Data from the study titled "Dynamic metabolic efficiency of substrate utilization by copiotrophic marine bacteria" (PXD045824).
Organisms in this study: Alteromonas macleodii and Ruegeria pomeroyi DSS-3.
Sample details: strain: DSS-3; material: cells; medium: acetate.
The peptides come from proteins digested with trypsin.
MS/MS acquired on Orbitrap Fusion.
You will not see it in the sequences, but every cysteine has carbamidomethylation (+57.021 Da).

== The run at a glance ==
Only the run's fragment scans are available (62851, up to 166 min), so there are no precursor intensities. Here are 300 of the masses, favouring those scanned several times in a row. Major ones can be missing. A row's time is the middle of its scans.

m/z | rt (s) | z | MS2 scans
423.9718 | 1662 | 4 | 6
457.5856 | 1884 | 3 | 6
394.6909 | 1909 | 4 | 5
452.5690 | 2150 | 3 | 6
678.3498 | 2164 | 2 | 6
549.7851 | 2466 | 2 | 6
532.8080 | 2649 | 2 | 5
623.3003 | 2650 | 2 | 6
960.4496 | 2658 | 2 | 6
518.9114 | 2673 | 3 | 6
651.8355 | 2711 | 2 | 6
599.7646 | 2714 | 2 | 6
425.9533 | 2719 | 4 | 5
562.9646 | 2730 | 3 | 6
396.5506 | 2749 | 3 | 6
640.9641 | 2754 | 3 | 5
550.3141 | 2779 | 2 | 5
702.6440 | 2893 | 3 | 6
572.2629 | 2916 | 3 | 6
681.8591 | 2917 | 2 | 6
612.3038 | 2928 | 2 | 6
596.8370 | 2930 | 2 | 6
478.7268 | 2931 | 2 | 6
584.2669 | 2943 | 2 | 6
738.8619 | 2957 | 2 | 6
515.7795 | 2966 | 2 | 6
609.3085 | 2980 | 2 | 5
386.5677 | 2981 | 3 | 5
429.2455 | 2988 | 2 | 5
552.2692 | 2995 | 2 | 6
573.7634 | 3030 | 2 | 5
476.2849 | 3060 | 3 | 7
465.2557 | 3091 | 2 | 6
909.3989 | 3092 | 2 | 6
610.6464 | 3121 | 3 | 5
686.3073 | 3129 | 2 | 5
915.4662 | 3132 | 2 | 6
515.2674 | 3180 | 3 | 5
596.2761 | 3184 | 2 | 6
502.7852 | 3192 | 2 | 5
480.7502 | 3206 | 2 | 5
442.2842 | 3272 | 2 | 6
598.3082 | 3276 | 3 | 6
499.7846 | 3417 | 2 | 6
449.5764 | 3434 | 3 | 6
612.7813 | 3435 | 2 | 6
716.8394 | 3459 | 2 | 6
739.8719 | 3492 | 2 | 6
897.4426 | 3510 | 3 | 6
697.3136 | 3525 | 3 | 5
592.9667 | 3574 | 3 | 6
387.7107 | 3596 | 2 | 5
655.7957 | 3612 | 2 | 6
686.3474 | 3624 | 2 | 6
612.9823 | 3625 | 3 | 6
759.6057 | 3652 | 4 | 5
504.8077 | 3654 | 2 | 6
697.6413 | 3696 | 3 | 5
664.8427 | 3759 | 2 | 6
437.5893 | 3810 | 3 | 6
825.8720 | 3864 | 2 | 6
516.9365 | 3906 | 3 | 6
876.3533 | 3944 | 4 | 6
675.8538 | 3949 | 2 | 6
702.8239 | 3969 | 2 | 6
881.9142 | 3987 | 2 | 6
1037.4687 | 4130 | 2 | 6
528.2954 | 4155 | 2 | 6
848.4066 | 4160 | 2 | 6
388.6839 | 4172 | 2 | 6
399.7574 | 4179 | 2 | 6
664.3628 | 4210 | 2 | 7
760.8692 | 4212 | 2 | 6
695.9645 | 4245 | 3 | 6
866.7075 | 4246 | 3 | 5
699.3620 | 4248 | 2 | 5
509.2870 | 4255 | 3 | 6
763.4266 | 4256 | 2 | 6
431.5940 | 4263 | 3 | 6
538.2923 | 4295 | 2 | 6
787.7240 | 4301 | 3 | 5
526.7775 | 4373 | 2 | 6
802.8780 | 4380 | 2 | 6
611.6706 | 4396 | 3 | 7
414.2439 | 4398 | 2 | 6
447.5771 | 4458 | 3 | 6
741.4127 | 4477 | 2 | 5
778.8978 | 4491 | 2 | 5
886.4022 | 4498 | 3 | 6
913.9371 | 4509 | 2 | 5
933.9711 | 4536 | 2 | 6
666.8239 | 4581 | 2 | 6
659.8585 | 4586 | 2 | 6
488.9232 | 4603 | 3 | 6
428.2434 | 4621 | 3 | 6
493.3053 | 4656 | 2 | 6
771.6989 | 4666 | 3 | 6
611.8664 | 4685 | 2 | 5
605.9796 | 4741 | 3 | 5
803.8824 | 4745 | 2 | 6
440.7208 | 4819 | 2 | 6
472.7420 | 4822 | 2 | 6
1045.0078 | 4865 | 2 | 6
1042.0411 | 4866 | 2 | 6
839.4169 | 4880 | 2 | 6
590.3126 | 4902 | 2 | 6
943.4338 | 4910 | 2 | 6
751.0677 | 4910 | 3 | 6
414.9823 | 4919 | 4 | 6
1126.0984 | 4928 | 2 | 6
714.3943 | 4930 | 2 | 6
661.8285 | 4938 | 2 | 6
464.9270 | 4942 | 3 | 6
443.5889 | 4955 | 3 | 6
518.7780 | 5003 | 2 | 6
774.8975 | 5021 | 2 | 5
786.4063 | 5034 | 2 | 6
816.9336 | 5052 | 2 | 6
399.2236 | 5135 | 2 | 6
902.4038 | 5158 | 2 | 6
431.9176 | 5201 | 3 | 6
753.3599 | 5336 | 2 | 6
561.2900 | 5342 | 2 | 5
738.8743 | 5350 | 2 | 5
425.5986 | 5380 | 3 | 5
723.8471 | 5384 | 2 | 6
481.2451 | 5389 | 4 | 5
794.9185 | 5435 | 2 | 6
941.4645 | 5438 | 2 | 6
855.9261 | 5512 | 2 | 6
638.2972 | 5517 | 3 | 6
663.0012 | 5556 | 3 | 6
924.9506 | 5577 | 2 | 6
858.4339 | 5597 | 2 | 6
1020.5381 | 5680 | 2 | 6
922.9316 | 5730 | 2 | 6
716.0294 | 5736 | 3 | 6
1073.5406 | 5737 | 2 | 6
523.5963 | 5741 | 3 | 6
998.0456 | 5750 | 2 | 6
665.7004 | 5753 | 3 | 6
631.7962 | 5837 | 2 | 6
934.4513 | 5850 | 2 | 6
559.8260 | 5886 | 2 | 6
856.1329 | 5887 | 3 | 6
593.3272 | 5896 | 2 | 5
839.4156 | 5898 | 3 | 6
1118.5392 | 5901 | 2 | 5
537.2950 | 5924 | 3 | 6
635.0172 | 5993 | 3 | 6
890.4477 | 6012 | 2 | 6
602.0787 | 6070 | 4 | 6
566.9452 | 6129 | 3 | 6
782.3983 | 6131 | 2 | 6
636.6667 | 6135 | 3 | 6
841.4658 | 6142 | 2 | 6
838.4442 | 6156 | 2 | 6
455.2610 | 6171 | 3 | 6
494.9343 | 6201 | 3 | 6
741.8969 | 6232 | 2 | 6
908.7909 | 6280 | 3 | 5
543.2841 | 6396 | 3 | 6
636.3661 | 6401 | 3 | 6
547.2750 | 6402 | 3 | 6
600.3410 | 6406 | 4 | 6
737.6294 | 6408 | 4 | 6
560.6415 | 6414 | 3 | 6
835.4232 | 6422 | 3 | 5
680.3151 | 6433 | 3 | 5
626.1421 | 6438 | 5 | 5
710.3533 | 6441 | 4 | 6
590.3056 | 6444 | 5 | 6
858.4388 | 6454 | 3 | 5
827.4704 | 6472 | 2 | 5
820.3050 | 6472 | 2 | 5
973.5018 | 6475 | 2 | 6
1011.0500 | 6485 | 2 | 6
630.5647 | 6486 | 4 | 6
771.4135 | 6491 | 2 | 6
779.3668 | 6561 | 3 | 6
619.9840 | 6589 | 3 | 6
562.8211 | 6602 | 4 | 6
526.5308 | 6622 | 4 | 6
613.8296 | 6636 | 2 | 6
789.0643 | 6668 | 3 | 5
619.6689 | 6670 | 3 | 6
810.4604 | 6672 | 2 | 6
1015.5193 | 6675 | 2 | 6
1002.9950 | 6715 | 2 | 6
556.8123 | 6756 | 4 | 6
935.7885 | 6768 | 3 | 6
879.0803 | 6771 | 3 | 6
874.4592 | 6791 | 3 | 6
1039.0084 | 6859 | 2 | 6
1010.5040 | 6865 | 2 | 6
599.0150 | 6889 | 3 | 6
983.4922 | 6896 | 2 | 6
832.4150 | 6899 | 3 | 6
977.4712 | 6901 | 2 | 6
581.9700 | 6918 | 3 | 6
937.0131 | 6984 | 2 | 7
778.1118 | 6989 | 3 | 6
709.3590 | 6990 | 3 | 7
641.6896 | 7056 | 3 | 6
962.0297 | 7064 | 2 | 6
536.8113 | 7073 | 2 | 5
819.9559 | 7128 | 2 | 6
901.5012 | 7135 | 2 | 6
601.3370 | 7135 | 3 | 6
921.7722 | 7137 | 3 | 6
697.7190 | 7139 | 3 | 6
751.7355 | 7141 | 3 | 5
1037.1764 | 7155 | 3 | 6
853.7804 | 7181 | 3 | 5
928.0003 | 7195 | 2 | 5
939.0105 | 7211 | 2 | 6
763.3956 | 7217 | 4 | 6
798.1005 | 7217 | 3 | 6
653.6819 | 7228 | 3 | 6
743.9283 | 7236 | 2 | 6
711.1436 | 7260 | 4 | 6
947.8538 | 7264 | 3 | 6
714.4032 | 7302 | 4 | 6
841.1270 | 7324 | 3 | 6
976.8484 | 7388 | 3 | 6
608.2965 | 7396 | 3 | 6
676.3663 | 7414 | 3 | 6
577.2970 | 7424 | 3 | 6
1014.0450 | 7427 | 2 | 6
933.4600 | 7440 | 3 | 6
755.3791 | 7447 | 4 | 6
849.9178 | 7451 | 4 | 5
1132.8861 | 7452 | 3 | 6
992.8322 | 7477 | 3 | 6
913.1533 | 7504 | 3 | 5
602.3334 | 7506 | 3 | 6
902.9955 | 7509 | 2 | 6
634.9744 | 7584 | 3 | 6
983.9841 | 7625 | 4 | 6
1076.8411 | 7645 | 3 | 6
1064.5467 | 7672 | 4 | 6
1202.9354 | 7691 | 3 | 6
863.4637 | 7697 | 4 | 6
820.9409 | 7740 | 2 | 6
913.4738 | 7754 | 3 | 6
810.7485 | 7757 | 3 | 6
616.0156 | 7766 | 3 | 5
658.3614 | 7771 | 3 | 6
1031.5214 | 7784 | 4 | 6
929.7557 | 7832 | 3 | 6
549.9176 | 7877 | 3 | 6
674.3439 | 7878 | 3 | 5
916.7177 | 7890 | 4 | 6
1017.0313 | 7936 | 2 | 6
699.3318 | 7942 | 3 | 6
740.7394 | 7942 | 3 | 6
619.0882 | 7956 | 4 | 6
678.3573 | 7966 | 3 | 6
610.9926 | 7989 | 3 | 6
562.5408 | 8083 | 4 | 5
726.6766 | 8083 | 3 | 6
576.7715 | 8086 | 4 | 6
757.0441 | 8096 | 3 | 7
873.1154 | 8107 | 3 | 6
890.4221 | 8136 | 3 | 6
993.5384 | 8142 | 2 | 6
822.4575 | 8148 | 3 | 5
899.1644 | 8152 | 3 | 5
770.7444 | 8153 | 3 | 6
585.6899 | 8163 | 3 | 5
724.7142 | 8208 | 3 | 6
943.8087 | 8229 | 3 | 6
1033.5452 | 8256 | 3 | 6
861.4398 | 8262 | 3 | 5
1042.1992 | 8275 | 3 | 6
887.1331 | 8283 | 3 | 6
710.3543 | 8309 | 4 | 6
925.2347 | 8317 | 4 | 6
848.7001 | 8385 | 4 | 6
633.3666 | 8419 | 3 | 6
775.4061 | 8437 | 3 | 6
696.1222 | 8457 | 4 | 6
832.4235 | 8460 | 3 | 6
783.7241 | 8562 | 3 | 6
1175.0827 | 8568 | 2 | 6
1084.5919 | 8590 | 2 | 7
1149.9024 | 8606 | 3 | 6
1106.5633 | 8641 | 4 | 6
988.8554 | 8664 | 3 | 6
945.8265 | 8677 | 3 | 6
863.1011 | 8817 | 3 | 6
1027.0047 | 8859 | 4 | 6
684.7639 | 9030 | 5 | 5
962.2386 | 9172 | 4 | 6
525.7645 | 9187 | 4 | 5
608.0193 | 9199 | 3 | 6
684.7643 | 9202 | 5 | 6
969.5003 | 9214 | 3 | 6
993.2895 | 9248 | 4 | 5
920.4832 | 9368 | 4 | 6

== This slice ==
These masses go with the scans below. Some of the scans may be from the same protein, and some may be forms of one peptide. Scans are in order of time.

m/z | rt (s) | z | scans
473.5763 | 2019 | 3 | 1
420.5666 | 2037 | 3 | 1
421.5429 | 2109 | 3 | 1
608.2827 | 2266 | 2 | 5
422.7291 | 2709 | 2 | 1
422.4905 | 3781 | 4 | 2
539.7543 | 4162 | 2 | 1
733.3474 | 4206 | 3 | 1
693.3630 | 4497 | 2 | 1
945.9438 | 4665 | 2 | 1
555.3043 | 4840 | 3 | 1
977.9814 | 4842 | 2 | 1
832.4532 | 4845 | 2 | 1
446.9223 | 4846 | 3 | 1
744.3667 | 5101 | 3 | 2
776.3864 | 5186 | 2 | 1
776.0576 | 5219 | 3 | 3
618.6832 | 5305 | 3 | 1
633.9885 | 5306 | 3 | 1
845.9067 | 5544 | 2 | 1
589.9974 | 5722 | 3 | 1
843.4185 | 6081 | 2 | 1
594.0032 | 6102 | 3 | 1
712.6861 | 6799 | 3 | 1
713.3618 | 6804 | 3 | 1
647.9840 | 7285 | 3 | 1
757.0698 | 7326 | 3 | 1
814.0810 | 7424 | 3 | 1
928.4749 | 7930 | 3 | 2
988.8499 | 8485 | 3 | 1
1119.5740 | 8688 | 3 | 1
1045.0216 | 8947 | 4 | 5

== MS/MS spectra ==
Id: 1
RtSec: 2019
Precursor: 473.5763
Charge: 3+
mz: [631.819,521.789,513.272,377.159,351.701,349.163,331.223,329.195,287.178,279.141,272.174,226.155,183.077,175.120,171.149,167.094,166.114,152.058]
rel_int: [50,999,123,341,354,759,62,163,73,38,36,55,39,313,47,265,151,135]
Peptide: (-17.03)-QAGHPKDEIERR - very high
From: Sugar ABC transporter, ATP-binding protein (SPO1835, Q5LSD3)
Assignments: 175.120: y1 +R; 331.223: y2 +R; 166.114: y2^2; 287.178: y4^2 +IE; 351.701: y5^2 +E; 521.789: y8^2 +PKD; 183.077: b2 +(-17.03)-QA; 377.159: b4 +GH; 513.272: y8-17^2; 349.163: a4; 226.155: internal-PK

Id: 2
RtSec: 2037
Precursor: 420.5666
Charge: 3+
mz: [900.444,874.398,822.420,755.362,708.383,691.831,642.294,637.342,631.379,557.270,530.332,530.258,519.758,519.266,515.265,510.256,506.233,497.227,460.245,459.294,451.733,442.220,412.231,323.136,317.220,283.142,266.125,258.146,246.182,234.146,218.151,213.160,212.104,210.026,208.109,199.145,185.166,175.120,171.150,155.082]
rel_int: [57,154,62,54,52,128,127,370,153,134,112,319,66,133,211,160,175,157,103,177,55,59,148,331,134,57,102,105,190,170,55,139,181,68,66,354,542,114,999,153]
Peptide: LVQPNAPQHQK - very high
From: Apolipoprotein N-acyltransferase (cutE, Q5LLL3)
Assignments: 412.231: y3 +HQK; 637.342: y5 +PQ; 708.383: y6 +A; 822.420: y7 +N; 460.245: y8^2 +P; 213.160: b2 +LV; 258.146: y2-17; 451.733: y8-17^2; 185.166: a2; 283.142: internal-PNA

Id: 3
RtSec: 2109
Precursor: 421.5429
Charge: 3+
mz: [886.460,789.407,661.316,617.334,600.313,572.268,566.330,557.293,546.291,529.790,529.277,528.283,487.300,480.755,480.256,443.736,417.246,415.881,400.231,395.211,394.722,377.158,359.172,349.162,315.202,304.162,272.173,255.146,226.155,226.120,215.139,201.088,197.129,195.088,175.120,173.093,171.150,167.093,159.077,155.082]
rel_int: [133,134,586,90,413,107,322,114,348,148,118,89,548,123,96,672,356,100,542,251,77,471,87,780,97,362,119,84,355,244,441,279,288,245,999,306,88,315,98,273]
Compared with scan 1, the neutral mass is about 156.10 Da lighter. The peaks in common include that scan's b4 and y1. Moved by the same mass, divided by the ion's charge: that scan's y8^2 to 443.736 (y7^2 here).
Peptide: (-17.03)-QAGHPKDEIER - very high
From: Sugar ABC transporter, ATP-binding protein (SPO1835, Q5LSD3)
Assignments: 175.120: y1 +R; 304.162: y2 +E; 417.246: y3 +I; 546.291: y4 +E; 661.316: y5 +D; 789.407: y6 +K; 395.211: y6^2; 886.460: y7 +P; 443.736: y7^2; 377.158: b4; 359.172: b7^2 +PKD; 528.283: y4-18; 155.082: a2; 349.162: a4; 167.093: internal-GH-28; 195.088: internal-GH; 226.155: internal-PK

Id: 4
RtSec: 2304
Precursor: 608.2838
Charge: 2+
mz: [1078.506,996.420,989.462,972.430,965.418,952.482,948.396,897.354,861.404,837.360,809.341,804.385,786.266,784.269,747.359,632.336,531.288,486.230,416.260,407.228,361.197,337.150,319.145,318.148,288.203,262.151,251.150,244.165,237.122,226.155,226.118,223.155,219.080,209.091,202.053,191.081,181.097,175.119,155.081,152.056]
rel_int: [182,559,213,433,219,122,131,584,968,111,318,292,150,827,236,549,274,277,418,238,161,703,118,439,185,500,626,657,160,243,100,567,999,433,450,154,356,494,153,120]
Peptide: HLQEEGDYPK - very high
From: CobN (SPO2863, Q5LPI5)
Assignments: 244.165: y2 +PK; 407.228: y3 +Y; 837.360: y7; 965.418: y8 +Q; 1078.506: y9 +L; 251.150: b2 +HL; 809.341: b7; 226.155: y2-18; 948.396: y8-17; 361.197: b3-18; 223.155: a2
Another precursor seems to contribute: EPQGGDTDQLR (2+, m/z 608.28): 175.119: y1; 288.203: y2; 416.260: y3; 531.288: y4; 632.336: y5; 747.359: y6; 804.385: y7; 861.404: y8; 989.462: y9

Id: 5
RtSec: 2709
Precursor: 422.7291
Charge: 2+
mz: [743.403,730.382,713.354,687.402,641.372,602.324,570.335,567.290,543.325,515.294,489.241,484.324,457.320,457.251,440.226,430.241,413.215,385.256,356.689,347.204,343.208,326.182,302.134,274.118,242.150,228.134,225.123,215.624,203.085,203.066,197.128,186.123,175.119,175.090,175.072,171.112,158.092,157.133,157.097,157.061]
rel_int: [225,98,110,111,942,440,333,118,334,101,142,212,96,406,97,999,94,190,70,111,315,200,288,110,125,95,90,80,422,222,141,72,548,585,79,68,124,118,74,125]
Peptide: AMALNPAR picked at isotope +1 - high; else SDVLPTGR - very low
From: Dihydroorotase, multifunctional complex type (SPO0284, Q5LX78)
Assignments (top candidate): 175.119: y1 +R; 343.208: y3 +PA; 457.251: y4 +N; 570.335: y5 +L; 641.372: y6 +A; 203.085: b2 +AM; 158.092: y1-17; 326.182: y3-17; 440.226: y4-17; 175.090: a2; 228.134: internal-LN

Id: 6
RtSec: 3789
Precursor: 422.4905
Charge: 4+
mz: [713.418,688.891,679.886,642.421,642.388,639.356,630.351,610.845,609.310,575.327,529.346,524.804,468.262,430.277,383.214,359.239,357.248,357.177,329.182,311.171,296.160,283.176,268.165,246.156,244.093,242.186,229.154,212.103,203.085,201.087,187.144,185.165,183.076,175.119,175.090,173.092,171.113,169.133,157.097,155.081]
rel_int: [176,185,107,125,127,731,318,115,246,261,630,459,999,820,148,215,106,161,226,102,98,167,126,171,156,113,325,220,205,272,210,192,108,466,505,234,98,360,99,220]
Peptide: VGGPVGATLGIRPEHAR - very high
From: Sugar ABC transporter, ATP-binding protein (SPO1835, Q5LSD3)
Assignments: 175.119: y1 +R; 246.156: y2 +A; 383.214: y3 +H; 609.310: y5 +PE; 468.262: y8^2 +GIR; 524.804: y9^2 +L; 575.327: y10^2 +T; 610.845: y11^2 +A; 688.891: y13^2 +VG; 157.097: b2 +VG; 311.171: b4 +GP; 630.351: y12-18^2; 679.886: y13-18^2; 283.176: a4; 155.081: internal-GP; 171.113: internal-LG; 173.092: internal-AT; 212.103: internal-GGP; 329.182: internal-VGAT

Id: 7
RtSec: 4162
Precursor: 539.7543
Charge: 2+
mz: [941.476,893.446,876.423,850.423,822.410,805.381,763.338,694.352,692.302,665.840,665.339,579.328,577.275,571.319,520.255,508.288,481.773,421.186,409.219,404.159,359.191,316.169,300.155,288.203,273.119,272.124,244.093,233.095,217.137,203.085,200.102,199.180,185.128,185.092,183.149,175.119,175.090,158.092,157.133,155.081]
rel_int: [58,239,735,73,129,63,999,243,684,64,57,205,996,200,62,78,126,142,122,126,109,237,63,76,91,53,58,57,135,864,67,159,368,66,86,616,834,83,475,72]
Peptide: AMLADGVMDR - very high
From: Amidohydrolase family protein (SPO2809, Q5LPN9)
Assignments: 175.119: y1 +R; 421.186: y3 +MD; 520.255: y4 +V; 577.275: y5 +G; 692.302: y6 +D; 763.338: y7 +A; 876.423: y8 +L; 203.085: b2 +AM; 316.169: b3 +L; 158.092: y1-17; 273.119: y2-17; 404.159: y3-17; 175.090: a2; 157.133: internal-LA-28; 185.128: internal-LA; 244.093: internal-ADG; 272.124: internal-DGV; 300.155: internal-LAD

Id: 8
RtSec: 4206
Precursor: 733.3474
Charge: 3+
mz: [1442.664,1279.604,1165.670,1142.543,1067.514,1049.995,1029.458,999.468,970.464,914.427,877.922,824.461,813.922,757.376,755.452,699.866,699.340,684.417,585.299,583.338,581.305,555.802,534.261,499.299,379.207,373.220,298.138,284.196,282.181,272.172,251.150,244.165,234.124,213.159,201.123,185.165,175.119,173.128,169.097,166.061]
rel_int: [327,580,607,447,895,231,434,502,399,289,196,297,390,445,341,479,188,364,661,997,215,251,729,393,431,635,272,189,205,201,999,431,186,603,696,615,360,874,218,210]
Peptide: VTGGEAQLYHLDNTNPDTPR - high
From: CobN (SPO2863, Q5LPI5)
Assignments: 175.119: y1 +R; 272.172: y2 +P; 373.220: y3 +T; 585.299: y5 +PD; 699.340: y6 +N; 914.427: y8 +NT; 1029.458: y9 +D; 1142.543: y10 +L; 1279.604: y11 +H; 1442.664: y12 +Y; 877.922: y15^2 +AQL; 999.468: y18^2 +GGE; 1049.995: y19^2 +T; 201.123: b2 +VT; 173.128: a2

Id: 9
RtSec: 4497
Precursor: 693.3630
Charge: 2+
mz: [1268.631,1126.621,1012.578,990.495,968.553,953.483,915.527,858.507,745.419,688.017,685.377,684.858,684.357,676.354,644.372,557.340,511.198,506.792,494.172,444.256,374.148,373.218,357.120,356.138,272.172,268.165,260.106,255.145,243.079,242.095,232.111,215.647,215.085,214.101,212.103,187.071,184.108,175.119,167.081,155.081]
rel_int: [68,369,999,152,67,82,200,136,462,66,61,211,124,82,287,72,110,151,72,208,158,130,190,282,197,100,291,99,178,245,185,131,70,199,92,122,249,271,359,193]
Peptide: QMNPGLTSIATPR - very high
From: Transcriptional regulator, LacI family (SPOA0336, Q5LKP5)
Assignments: 175.119: y1 +R; 272.172: y2 +P; 373.218: y3 +T; 444.256: y4 +A; 557.340: y5 +I; 644.372: y6 +S; 745.419: y7 +T; 858.507: y8 +L; 915.527: y9 +G; 1012.578: y10 +P; 506.792: y10^2; 1126.621: y11 +N; 260.106: b2 +QM; 374.148: b3 +N; 255.145: y2-17; 242.095: b2-18; 243.079: b2-17; 356.138: b3-18; 357.120: b3-17; 511.198: b5-17; 232.111: a2; 684.357: parent-18^2; 155.081: internal-PG; 184.108: internal-NP-28; 212.103: internal-NP; 268.165: internal-PGL

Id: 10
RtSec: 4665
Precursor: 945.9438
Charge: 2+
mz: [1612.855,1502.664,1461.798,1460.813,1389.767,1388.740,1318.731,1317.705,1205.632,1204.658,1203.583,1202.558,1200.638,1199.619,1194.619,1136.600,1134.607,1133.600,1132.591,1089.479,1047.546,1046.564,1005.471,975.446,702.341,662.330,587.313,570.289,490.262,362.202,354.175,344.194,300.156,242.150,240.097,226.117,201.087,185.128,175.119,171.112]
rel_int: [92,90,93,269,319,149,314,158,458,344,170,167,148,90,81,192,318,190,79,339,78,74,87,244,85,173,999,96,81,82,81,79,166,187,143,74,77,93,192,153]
Peptide: LAGFNDALNGTDDPQQSK - very high
From: Transcriptional regulator, LacI family (SPOA0336, Q5LKP5)
Assignments: 362.202: y3 +QSK; 490.262: y4 +Q; 587.313: y5 +P; 702.341: y6 +D; 975.446: y9 +GTD; 1089.479: y10 +N; 1202.558: y11 +L; 1502.664: y14 +NDA; 185.128: b2 +LA; 242.150: b3 +G; 344.194: y3-18; 570.289: y5-17; 300.156: internal-DAL; 354.175: internal-PQQ

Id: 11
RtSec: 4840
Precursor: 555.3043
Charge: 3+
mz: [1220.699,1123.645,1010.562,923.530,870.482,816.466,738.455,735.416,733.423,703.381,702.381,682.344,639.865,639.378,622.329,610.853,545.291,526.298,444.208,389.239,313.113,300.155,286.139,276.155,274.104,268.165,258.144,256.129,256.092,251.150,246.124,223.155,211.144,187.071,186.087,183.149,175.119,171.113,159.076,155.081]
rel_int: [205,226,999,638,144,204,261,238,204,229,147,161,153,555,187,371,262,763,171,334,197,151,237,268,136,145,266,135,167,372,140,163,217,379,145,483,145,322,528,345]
Peptide: IGDTGPLSGQVIHIEK - very high
From: Sugar ABC transporter, ATP-binding protein (SPO1835, Q5LSD3)
Assignments: 276.155: y2 +EK; 389.239: y3 +I; 526.298: y4 +H; 639.378: y5 +I; 738.455: y6 +V; 923.530: y8 +GQ; 1010.562: y9 +S; 1123.645: y10 +L; 1220.699: y11 +P; 610.853: y11^2; 171.113: b2 +IG; 286.139: b3 +D; 444.208: b5 +TG; 258.144: a3; 155.081: internal-GP; 159.076: internal-TG; 183.149: internal-PL-28; 186.087: internal-GQ; 211.144: internal-PL; 223.155: internal-IH-28; 251.150: internal-IH; 256.092: internal-GDT-18; 256.129: internal-TGP; 268.165: internal-GPL; 274.104: internal-GDT

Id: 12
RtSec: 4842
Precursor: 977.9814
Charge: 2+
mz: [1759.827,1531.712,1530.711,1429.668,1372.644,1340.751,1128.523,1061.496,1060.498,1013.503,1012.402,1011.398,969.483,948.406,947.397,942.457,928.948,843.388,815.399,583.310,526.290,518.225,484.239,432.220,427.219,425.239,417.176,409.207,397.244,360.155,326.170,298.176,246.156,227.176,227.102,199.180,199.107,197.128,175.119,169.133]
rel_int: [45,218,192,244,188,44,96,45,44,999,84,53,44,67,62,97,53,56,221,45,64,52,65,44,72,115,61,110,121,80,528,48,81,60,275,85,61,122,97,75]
Peptide: VPEVTGPFDPTPSAQGEAR - very high
From: CobN (SPO2863, Q5LPI5)
Assignments: 175.119: y1 +R; 246.156: y2 +A; 432.220: y4 +GE; 815.399: y8; 1013.503: y10 +PT; 1128.523: y11 +D; 1372.644: y13 +PF; 1429.668: y14 +G; 1530.711: y15 +T; 197.128: b2 +VP; 326.170: b3 +E; 425.239: b4 +V; 526.290: b5 +T; 583.310: b6 +G; 942.457: b9 +PFD; 169.133: a2; 298.176: a3; 397.244: a4; 199.107: internal-PT; 227.102: internal-PE; 360.155: internal-PFD; 417.176: internal-GPFD; 427.219: internal-PEVT; 484.239: internal-PEVTG; 1531.712: y15 M+1

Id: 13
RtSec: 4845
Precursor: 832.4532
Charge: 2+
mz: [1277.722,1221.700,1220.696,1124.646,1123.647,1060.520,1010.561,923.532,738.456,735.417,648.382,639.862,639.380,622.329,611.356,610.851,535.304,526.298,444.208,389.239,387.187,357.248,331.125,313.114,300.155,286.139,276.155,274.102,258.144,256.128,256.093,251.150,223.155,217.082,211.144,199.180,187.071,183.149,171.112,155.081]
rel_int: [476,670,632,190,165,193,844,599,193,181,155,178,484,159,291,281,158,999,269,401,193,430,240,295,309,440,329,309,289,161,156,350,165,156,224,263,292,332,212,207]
Same neutral mass as scan 11, in a different charge state and at about the same time. The peaks in common include that scan's y4, y5, y6, y8, y9, y10, y11 and y11^2.
Peptide: IGDTGPLSGQVIHIEK - very high
From: Sugar ABC transporter, ATP-binding protein (SPO1835, Q5LSD3)
Assignments: 276.155: y2 +EK; 389.239: y3 +I; 526.298: y4 +H; 639.380: y5 +I; 738.456: y6 +V; 923.532: y8 +GQ; 1010.561: y9 +S; 1123.647: y10 +L; 1220.696: y11 +P; 610.851: y11^2; 1277.722: y12 +G; 171.112: b2 +IG; 286.139: b3 +D; 387.187: b4 +T; 444.208: b5 +G; 258.144: a3; 155.081: internal-GP; 183.149: internal-PL-28; 211.144: internal-PL; 217.082: internal-DT; 223.155: internal-IH-28; 251.150: internal-IH; 256.093: internal-GDT-18; 256.128: internal-TGP; 274.102: internal-GDT; 331.125: internal-GDTG; 611.356: y11^2 M+1; 1124.646: y10 M+1; 1221.700: y11 M+1

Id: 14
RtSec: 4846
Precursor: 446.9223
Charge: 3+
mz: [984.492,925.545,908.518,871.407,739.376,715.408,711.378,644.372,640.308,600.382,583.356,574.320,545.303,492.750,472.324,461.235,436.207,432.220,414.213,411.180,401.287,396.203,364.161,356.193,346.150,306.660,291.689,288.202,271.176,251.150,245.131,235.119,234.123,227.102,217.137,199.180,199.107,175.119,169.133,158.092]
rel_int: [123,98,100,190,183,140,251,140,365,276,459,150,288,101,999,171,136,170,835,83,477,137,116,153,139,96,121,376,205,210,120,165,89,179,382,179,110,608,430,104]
Peptide: YLHPEVQALIR - very high
From: Amidohydrolase family protein (SPO2809, Q5LPN9)
Assignments: 175.119: y1 +R; 288.202: y2 +I; 401.287: y3 +L; 472.324: y4 +A; 600.382: y5 +Q; 925.545: y8 +PEV; 414.213: b3 +YLH; 640.308: b5 +PE; 739.376: b6 +V; 158.092: y1-17; 271.176: y2-17; 583.356: y5-17; 908.518: y8-17; 396.203: b3-18; 711.378: a6; 199.107: internal-PE-28; 227.102: internal-PE; 235.119: internal-HP; 251.150: internal-LH; 346.150: internal-HPE-18; 364.161: internal-HPE
Another precursor seems to contribute: LTNPTVAVLQER (3+, m/z 447.59): 432.220: y3; 545.303: y4; 644.372: y5; 715.408: y6

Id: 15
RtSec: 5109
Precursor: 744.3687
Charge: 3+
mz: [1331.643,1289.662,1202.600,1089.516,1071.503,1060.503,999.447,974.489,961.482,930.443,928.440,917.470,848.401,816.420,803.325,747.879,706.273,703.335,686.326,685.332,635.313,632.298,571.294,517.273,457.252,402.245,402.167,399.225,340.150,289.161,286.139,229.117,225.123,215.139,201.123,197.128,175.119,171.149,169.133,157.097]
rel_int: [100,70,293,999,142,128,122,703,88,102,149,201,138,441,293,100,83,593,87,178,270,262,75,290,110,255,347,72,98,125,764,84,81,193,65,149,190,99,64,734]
Peptide: DGRVEQVGSPLELYNNPANR picked at isotope +3 - moderate; else DGRVEQ(+0.98)VGSPLELYNNPANR picked at isotope +2 - very low; else DGRVEQVGSPLELYN(+0.98)NPANR picked at isotope +2 - very low
From: Sugar ABC transporter, ATP-binding protein (SPO1835, Q5LSD3)
Assignments (top candidate): 175.119: y1 +R; 289.161: y2 +N; 457.252: y4 +PA; 571.294: y5 +N; 848.401: y7 +YN; 961.482: y8 +L; 685.332: b6; 928.440: b9 +VGS

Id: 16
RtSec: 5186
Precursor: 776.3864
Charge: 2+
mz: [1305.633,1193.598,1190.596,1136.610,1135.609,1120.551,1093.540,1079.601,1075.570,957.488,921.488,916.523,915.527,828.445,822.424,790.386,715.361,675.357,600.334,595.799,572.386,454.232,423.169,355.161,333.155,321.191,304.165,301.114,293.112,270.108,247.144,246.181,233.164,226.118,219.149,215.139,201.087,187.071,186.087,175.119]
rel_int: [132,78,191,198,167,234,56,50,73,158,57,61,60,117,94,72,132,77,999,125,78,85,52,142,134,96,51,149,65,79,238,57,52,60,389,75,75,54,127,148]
Peptide: VFGQYEIDPGAEVK - very high
From: Sugar ABC transporter, ATP-binding protein (SPO1835, Q5LSD3)
Assignments: 246.181: y2 +VK; 600.334: y6; 715.361: y7 +D; 828.445: y8 +I; 957.488: y9 +E; 1120.551: y10 +Y; 1305.633: y12 +GQ; 247.144: b2 +VF; 304.165: b3 +G; 219.149: a2; 186.087: internal-GQ; 201.087: internal-AE; 226.118: internal-PGA; 270.108: internal-DPG; 293.112: internal-YE; 333.155: internal-FGQ; 355.161: internal-PGAE; 454.232: internal-PGAEV

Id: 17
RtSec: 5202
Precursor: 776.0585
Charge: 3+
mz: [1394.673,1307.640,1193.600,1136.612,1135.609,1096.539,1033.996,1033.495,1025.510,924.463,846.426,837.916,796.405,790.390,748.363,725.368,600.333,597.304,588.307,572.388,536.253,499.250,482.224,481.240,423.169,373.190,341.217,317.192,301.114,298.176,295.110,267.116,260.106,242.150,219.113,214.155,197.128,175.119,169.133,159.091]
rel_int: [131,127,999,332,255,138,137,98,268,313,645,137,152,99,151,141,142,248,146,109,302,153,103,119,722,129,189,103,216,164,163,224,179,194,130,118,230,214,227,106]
Peptide: YMQLVPVTSNPATGAAHAAEAAR - very high
From: Amidohydrolase family protein (SPO2809, Q5LPN9)
Assignments: 175.119: y1 +R; 317.192: y3 +AA; 588.307: y6 +AAE; 725.368: y7 +H; 796.405: y8 +A; 924.463: y10 +GA; 1025.510: y11 +T; 1096.539: y12 +A; 1193.600: y13 +P; 597.304: y13^2; 1307.640: y14 +N; 1394.673: y15 +S; 748.363: y16^2 +T; 846.426: y18^2 +PV; 295.110: b2 +YM; 423.169: b3 +Q; 536.253: b4 +L; 837.916: y18-17^2; 267.116: a2; 169.133: internal-VP-28; 197.128: internal-VP; 214.155: internal-QL-28; 242.150: internal-QL; 260.106: internal-MQ; 298.176: internal-PVT; 341.217: internal-QLV; 373.190: internal-MQL; 499.250: internal-PVTSN

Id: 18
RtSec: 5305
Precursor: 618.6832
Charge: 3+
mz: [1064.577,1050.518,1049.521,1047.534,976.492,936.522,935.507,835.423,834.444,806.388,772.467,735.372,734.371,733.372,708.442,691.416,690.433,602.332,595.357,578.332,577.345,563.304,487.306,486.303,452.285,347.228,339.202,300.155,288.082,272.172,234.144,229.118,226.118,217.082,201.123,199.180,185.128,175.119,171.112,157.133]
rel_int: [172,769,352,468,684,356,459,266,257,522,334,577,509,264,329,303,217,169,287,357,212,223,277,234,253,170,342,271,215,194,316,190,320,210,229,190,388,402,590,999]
Peptide: QKPAGLIVAGLDQTDISK - high
From: Transcriptional regulator, LacI family (SPOA0336, Q5LKP5)
Assignments: 234.144: y2 +SK; 347.228: y3 +I; 563.304: y5 +TD; 806.388: y7 +DQ; 976.492: y9 +GL; 1047.534: y10 +A; 595.357: b6; 708.442: b7 +I; 577.345: b6-18; 578.332: b6-17; 690.433: b7-18; 691.416: b7-17; 226.118: internal-PAG; 339.202: internal-PAGL; 452.285: internal-PAGLI

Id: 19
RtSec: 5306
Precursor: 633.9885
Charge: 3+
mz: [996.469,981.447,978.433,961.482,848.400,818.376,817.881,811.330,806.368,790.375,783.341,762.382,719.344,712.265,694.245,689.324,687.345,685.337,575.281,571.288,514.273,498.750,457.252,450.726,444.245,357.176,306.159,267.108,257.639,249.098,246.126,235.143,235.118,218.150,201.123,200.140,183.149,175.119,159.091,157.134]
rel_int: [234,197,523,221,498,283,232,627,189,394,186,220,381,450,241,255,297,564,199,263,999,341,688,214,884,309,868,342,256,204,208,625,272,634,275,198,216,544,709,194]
Peptide: VEQVGSPLELYNNPANR - high
From: Sugar ABC transporter, ATP-binding protein (SPO1835, Q5LSD3)
Assignments: 175.119: y1 +R; 457.252: y4 +PAN; 571.288: y5 +N; 685.337: y6 +N; 848.400: y7 +Y; 961.482: y8 +L; 357.176: b3 +VEQ; 201.123: a2
Another precursor seems to contribute: EHWGSDVIGMTNMPEAK (3+, m/z 634.62): 218.150: y2; 267.108: b2; 444.245: y4; 575.281: y5; 689.324: y6; 712.265: b6; 790.375: y7; 811.330: b7; 978.433: y9; 981.447: b9

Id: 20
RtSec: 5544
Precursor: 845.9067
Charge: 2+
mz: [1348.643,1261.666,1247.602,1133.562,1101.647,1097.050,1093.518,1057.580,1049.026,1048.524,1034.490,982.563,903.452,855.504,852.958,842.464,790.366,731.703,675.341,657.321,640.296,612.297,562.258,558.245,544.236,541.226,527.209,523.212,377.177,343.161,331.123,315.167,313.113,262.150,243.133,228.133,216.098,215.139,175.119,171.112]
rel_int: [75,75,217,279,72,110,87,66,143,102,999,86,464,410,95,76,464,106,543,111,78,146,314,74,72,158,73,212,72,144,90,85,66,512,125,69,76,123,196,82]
Peptide: LGGDTNVMLDLGQDSR - very high
From: Sugar ABC transporter, ATP-binding protein (SPO1835, Q5LSD3)
Assignments: 175.119: y1 +R; 262.150: y2 +S; 377.177: y3 +D; 562.258: y5 +GQ; 675.341: y6 +L; 790.366: y7 +D; 903.452: y8 +L; 1034.490: y9 +M; 1133.562: y10 +V; 1247.602: y11 +N; 1348.643: y12 +T; 171.112: b2 +LG; 228.133: b3 +G; 343.161: b4 +D; 558.245: b6 +TN; 657.321: b7 +V; 541.226: b6-17; 640.296: b7-17; 315.167: a4; 216.098: internal-TN; 313.113: internal-DTN-18; 331.123: internal-DTN

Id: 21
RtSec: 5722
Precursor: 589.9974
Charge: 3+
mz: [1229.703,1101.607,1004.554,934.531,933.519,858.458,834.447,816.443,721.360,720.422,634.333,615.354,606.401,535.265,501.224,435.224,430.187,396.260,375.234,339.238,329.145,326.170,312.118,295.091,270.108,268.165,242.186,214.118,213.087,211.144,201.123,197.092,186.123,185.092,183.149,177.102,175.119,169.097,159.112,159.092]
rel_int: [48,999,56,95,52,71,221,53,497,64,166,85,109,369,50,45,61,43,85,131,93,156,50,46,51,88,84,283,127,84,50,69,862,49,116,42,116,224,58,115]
Peptide: NVDPLKPAVLSVCSLR - very high
From: Amidohydrolase family protein (SPO2809, Q5LPN9)
Assignments: 175.119: y1 +R; 375.234: y3 +SL; 535.265: y4 +C; 634.333: y5 +V; 721.360: y6 +S; 834.447: y7 +L; 933.519: y8 +V; 1004.554: y9 +A; 1101.607: y10 +P; 1229.703: y11 +K; 615.354: y11^2; 720.422: y13^2 +PL; 214.118: b2 +NV; 329.145: b3 +D; 934.531: b9; 816.443: y7-18; 197.092: b2-17; 312.118: b3-17; 186.123: a2; 169.097: internal-PA; 183.149: internal-PL-28; 185.092: internal-DP-28; 201.123: internal-LS; 211.144: internal-PL; 213.087: internal-DP; 242.186: internal-LK; 268.165: internal-PAV; 326.170: internal-DPL; 339.238: internal-PLK; 396.260: internal-KPAV

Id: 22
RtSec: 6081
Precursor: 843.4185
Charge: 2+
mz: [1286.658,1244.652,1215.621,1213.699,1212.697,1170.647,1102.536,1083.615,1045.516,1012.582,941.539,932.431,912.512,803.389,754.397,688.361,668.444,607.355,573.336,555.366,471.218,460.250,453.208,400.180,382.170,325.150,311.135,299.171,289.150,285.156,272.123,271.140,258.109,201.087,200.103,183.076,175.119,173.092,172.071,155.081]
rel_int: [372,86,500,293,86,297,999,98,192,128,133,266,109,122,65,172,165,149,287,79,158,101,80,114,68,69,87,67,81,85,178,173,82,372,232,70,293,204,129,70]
Peptide: AEAQALGLEDDLGLDR - very high
From: CobN (SPO2863, Q5LPI5)
Assignments: 175.119: y1 +R; 460.250: y4 +GLD; 573.336: y5 +L; 688.361: y6 +D; 803.389: y7 +D; 932.431: y8 +E; 1045.516: y9 +L; 1102.536: y10 +G; 1215.621: y11 +L; 1286.658: y12 +A; 201.087: b2 +AE; 272.123: b3 +A; 400.180: b4 +Q; 471.218: b5 +A; 183.076: b2-18; 382.170: b4-18; 453.208: b5-18; 173.092: a2; 200.103: internal-AQ; 271.140: internal-AQA
Another precursor seems to contribute: TAATGISAASADLPALVR (2+, m/z 842.97): 668.444: y6; 941.539: y9; 1012.582: y10; 1083.615: y11; 1170.647: y12

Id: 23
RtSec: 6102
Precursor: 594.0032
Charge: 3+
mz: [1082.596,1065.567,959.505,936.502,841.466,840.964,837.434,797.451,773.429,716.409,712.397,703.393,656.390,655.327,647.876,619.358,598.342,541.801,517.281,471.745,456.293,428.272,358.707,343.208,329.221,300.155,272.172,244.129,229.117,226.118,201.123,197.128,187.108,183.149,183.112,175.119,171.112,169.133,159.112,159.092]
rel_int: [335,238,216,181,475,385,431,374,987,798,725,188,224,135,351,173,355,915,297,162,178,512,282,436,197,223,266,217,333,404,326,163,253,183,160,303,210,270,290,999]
Peptide: VSGIEVLPITDLDRPR - very high
From: CobN (SPO2863, Q5LPI5)
Assignments: 175.119: y1 +R; 272.172: y2 +P; 428.272: y3 +R; 1082.596: y9; 541.801: y9^2; 598.342: y10^2 +L; 647.876: y11^2 +V; 712.397: y12^2 +E; 797.451: y14^2 +GI; 840.964: y15^2 +S; 187.108: b2 +VS; 244.129: b3 +G; 1065.567: y9-17; 703.393: y12-18^2; 226.118: b3-18; 159.112: a2; 171.112: internal-GI; 201.123: internal-EV-28; 229.117: internal-EV; 300.155: internal-GIE; 655.327: internal-PITDLD; 841.466: y15^2 M+1

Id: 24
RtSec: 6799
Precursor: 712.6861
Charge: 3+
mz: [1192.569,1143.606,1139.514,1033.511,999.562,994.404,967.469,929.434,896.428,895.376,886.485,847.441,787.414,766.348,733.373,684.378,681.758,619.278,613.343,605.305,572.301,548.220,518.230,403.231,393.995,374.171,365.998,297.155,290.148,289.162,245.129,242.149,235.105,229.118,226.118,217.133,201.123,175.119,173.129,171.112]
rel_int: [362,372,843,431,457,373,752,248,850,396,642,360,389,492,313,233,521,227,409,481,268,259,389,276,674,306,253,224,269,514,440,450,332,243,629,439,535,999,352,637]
Peptide: VAAFLQEANPQAYQAMLDR - very high
From: CobN (SPO2863, Q5LPI5)
Assignments: 175.119: y1 +R; 290.148: y2 +D; 403.231: y3 +L; 605.305: y5 +AM; 733.373: y6 +Q; 896.428: y7 +Y; 967.469: y8 +A; 1192.569: y10 +PQ; 171.112: b2 +VA; 242.149: b3 +A; 613.343: b6-17; 297.155: internal-PQA

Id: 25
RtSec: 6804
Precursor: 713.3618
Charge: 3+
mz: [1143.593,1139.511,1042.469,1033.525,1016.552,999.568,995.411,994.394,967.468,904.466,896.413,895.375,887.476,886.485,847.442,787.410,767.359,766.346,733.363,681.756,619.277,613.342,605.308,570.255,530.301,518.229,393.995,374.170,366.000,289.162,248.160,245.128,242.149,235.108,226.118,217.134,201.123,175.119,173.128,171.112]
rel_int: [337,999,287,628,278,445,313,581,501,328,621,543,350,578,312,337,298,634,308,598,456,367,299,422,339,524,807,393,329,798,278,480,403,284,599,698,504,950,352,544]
Peptide: VAAFLQEANPQAYQAMLDR picked at isotope +2 - high
From: CobN (SPO2863, Q5LPI5)
Assignments: 175.119: y1 +R; 605.308: y5; 733.363: y6 +Q; 967.468: y8 +AY; 171.112: b2 +VA; 242.149: b3 +A; 613.342: b6-17

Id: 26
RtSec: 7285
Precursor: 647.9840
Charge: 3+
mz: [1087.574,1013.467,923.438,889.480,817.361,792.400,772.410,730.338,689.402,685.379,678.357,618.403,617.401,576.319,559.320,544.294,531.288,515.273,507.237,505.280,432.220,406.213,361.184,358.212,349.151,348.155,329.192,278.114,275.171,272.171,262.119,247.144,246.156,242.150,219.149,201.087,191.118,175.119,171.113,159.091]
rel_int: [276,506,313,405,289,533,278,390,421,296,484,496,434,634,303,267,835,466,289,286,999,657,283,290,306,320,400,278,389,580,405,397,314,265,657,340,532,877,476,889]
Peptide: FVAEFIGSPAMNFVAADR - high
From: Sugar ABC transporter, ATP-binding protein (SPO1835, Q5LSD3)
Assignments: 175.119: y1 +R; 361.184: y3 +AD; 432.220: y4 +A; 531.288: y5 +V; 678.357: y6 +F; 792.400: y7 +N; 923.438: y8 +M; 247.144: b2 +FV; 219.149: a2; 242.150: internal-VAA; 348.155: internal-AEF
Another precursor seems to contribute: GDFNYAWPTAEIAVMGAK (3+, m/z 647.64): 275.171: y3; 406.213: y4; 505.280: y5; 576.319: y6; 689.402: y7; 889.480: y9; 1087.574: y11

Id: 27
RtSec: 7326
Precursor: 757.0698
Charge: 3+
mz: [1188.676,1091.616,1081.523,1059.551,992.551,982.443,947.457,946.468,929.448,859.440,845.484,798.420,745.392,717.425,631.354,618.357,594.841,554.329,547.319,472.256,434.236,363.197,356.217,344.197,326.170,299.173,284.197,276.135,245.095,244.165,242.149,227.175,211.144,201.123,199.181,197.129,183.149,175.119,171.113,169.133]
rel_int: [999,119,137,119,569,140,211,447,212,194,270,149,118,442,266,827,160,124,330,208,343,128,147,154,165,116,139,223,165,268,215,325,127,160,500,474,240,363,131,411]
Peptide: GANGASPLDAAGVPVFQVALATSR - high
From: CobN (SPO2863, Q5LPI5)
Assignments: 175.119: y1 +R; 363.197: y3 +TS; 434.236: y4 +A; 547.319: y5 +L; 618.357: y6 +A; 717.425: y7 +V; 845.484: y8 +Q; 992.551: y9 +F; 1091.616: y10 +V; 1188.676: y11 +P; 594.841: y11^2; 1081.523: b13; 169.133: internal-VP-28; 171.113: internal-VA; 183.149: internal-PL-28; 197.129: internal-VP; 211.144: internal-PL; 276.135: internal-FQ; 284.197: internal-VAL; 299.173: internal-QVA; 326.170: internal-PLD; 344.197: internal-PVF; 472.256: internal-PVFQ
Another precursor seems to contribute: IIEVAAGECHQWNLAQFLSNNGSALQR (4+, m/z 757.38): 227.175: b2; 356.217: b3; 631.354: y6; 745.392: y7; 859.440: y8; 946.468: y9; 1059.551: y10

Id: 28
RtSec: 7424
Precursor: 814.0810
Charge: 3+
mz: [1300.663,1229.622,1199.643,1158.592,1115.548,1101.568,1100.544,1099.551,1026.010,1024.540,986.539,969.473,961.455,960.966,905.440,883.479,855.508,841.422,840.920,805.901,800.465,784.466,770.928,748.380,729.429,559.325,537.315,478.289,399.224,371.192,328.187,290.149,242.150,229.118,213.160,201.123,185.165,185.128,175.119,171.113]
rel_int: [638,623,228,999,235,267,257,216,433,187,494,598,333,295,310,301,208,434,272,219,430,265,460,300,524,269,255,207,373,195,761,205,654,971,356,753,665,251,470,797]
Peptide: VAAFLQEANPQAYQAMLDRFR picked at isotope +1 - high
From: CobN (SPO2863, Q5LPI5)
Assignments: 175.119: y1 +R; 478.289: y3 +RF; 748.380: y12^2; 840.920: y14^2 +AN; 905.440: y15^2 +E; 969.473: y16^2 +Q; 1026.010: y17^2 +L; 1099.551: y18^2 +F; 171.113: b2 +VA; 242.150: b3 +A; 960.966: y16-17^2; 290.149: internal-AAF; 371.192: internal-LQE; 841.422: y14^2 M+1

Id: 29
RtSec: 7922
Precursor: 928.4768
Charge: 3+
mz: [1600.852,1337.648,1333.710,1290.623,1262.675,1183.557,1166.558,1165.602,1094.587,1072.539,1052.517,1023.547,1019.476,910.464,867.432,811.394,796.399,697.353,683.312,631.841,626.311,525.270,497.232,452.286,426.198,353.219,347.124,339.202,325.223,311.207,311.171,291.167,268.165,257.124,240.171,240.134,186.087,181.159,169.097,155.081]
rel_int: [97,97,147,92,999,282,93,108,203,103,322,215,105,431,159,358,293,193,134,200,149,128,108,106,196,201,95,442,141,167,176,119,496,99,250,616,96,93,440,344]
Peptide: APAAADWIAGQMPGLAPAAIVNATSFSGK - very high
From: CobN (SPO2863, Q5LPI5)
Assignments: 291.167: y3 +SGK; 525.270: y5 +SF; 626.311: y6 +T; 697.353: y7 +A; 811.394: y8 +N; 910.464: y9 +V; 1023.547: y10 +I; 1094.587: y11 +A; 1262.675: y13 +PA; 631.841: y13^2; 1333.710: y14 +A; 1600.852: y17 +PGL; 169.097: b2 +AP; 240.134: b3 +A; 311.171: b4 +A; 497.232: b6 +AD; 683.312: b7 +W; 796.399: b8 +I; 867.432: b9 +A; 1052.517: b11 +GQ; 1183.557: b12 +M; 155.081: internal-PG; 186.087: internal-GQ; 257.124: internal-AGQ; 268.165: internal-PGL; 339.202: internal-PGLA; 353.219: internal-LAPA; 426.198: internal-PAAAD; 452.286: internal-PAAIV

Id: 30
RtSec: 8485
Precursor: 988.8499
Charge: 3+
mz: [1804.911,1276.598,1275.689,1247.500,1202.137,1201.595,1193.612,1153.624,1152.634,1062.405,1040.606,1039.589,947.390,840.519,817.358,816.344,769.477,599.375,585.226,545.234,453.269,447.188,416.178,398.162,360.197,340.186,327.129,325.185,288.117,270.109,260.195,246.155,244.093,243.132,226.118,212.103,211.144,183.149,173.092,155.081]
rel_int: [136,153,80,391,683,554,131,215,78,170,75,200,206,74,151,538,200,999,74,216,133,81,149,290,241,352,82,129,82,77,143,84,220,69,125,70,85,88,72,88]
Peptide: no confident match

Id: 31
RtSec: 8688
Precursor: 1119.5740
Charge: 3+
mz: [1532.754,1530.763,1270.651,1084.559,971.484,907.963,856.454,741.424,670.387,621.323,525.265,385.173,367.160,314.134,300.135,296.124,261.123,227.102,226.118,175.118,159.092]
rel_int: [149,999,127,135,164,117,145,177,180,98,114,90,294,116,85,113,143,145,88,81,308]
Peptide: FTAAGTAPDLVVWPESALPYWLDDAGPVLER - high
From: Apolipoprotein N-acyltransferase (cutE, Q5LLL3)
Assignments: 175.118: y1 +R; 670.387: y6; 741.424: y7 +A; 856.454: y8 +D; 971.484: y9 +D; 1084.559: y10 +L; 1270.651: y11 +W; 1530.763: y13 +PY; 226.118: internal-AGP; 227.102: internal-PE; 261.123: internal-PY; 296.124: internal-PES-18; 314.134: internal-PES; 385.173: internal-TAPD; 159.092: Imm-W

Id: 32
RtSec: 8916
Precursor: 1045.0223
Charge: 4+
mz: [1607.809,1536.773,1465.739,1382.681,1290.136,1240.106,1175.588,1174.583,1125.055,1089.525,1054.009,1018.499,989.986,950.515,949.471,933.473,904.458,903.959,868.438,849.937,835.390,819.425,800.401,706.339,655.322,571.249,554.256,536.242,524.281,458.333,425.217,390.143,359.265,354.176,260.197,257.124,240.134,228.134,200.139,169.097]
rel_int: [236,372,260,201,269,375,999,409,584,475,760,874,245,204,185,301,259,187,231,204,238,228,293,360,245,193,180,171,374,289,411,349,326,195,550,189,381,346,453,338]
Peptide: unidentified

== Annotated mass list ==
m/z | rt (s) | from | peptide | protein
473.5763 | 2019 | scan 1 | (-17.03)-QAGHPKDEIERR | Sugar ABC transporter, ATP-binding protein (Q5LSD3)
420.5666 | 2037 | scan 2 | LVQPNAPQHQK | cutE
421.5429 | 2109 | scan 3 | (-17.03)-QAGHPKDEIER | Sugar ABC transporter, ATP-binding protein (Q5LSD3)
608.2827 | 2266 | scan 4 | HLQEEGDYPK | CobN (Q5LPI5)
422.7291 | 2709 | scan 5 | AMALNPAR picked at isotope +1 | Dihydroorotase, multifunctional complex type (Q5LX78)
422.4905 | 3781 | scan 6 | VGGPVGATLGIRPEHAR | Sugar ABC transporter, ATP-binding protein (Q5LSD3)
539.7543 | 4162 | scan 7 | AMLADGVMDR | Amidohydrolase family protein (Q5LPN9)
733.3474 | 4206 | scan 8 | VTGGEAQLYHLDNTNPDTPR | CobN (Q5LPI5)
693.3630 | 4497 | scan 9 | QMNPGLTSIATPR | Transcriptional regulator, LacI family (Q5LKP5)
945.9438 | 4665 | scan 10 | LAGFNDALNGTDDPQQSK | Transcriptional regulator, LacI family (Q5LKP5)
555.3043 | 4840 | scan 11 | IGDTGPLSGQVIHIEK | Sugar ABC transporter, ATP-binding protein (Q5LSD3)
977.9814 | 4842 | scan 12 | VPEVTGPFDPTPSAQGEAR | CobN (Q5LPI5)
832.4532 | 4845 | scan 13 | IGDTGPLSGQVIHIEK | Sugar ABC transporter, ATP-binding protein (Q5LSD3)
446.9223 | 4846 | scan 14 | YLHPEVQALIR | Amidohydrolase family protein (Q5LPN9)
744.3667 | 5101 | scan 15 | DGRVEQVGSPLELYNNPANR picked at isotope +3 (uncertain) | Sugar ABC transporter, ATP-binding protein (Q5LSD3)
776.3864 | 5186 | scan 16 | VFGQYEIDPGAEVK | Sugar ABC transporter, ATP-binding protein (Q5LSD3)
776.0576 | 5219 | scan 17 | YMQLVPVTSNPATGAAHAAEAAR | Amidohydrolase family protein (Q5LPN9)
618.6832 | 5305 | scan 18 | QKPAGLIVAGLDQTDISK | Transcriptional regulator, LacI family (Q5LKP5)
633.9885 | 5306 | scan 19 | VEQVGSPLELYNNPANR | Sugar ABC transporter, ATP-binding protein (Q5LSD3)
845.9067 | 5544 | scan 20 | LGGDTNVMLDLGQDSR | Sugar ABC transporter, ATP-binding protein (Q5LSD3)
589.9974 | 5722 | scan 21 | NVDPLKPAVLSVCSLR | Amidohydrolase family protein (Q5LPN9)
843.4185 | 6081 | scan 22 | AEAQALGLEDDLGLDR | CobN (Q5LPI5)
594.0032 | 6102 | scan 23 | VSGIEVLPITDLDRPR | CobN (Q5LPI5)
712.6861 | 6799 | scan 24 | VAAFLQEANPQAYQAMLDR | CobN (Q5LPI5)
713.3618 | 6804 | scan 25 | VAAFLQEANPQAYQAMLDR picked at isotope +2 | CobN (Q5LPI5)
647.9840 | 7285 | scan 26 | FVAEFIGSPAMNFVAADR | Sugar ABC transporter, ATP-binding protein (Q5LSD3)
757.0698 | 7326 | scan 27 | GANGASPLDAAGVPVFQVALATSR | CobN (Q5LPI5)
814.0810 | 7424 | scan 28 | VAAFLQEANPQAYQAMLDRFR picked at isotope +1 | CobN (Q5LPI5)
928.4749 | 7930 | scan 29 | APAAADWIAGQMPGLAPAAIVNATSFSGK | CobN (Q5LPI5)
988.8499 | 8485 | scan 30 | no label | -
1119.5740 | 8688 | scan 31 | FTAAGTAPDLVVWPESALPYWLDDAGPVLER | cutE
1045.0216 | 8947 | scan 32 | no label | -

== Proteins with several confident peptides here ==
- Scans 1, 3, 6, 11, 13, 15, 16, 19, 20 and 26: 9 peptides of Sugar ABC transporter, ATP-binding protein (SPO1835, Q5LSD3). These scans cover residues 102-113, 209-295 and 300-313 of its 333 residues.
- Scans 2 and 31: 2 peptides of Apolipoprotein N-acyltransferase (cutE, Q5LLL3). These scans cover residues 227-237 and 253-283 of its 505 residues.
- Scans 4, 8, 12, 22, 23, 24, 25, 27, 28 and 29: 9 peptides of CobN (SPO2863, Q5LPI5). These scans cover residues 244-296, 633-648, 681-699, 760-769, 808-823, 964-983 and 1054-1074 of its 1097 residues.
- Scans 7, 14, 17 and 21: 4 peptides of Amidohydrolase family protein (SPO2809, Q5LPN9). These scans cover residues 146-155, 227-242, 263-273 and 295-317 of its 389 residues.
- Scans 9, 10 and 18: 3 peptides of Transcriptional regulator, LacI family (SPOA0336, Q5LKP5). These scans cover residues 122-139, 202-219 and 289-301 of its 344 residues.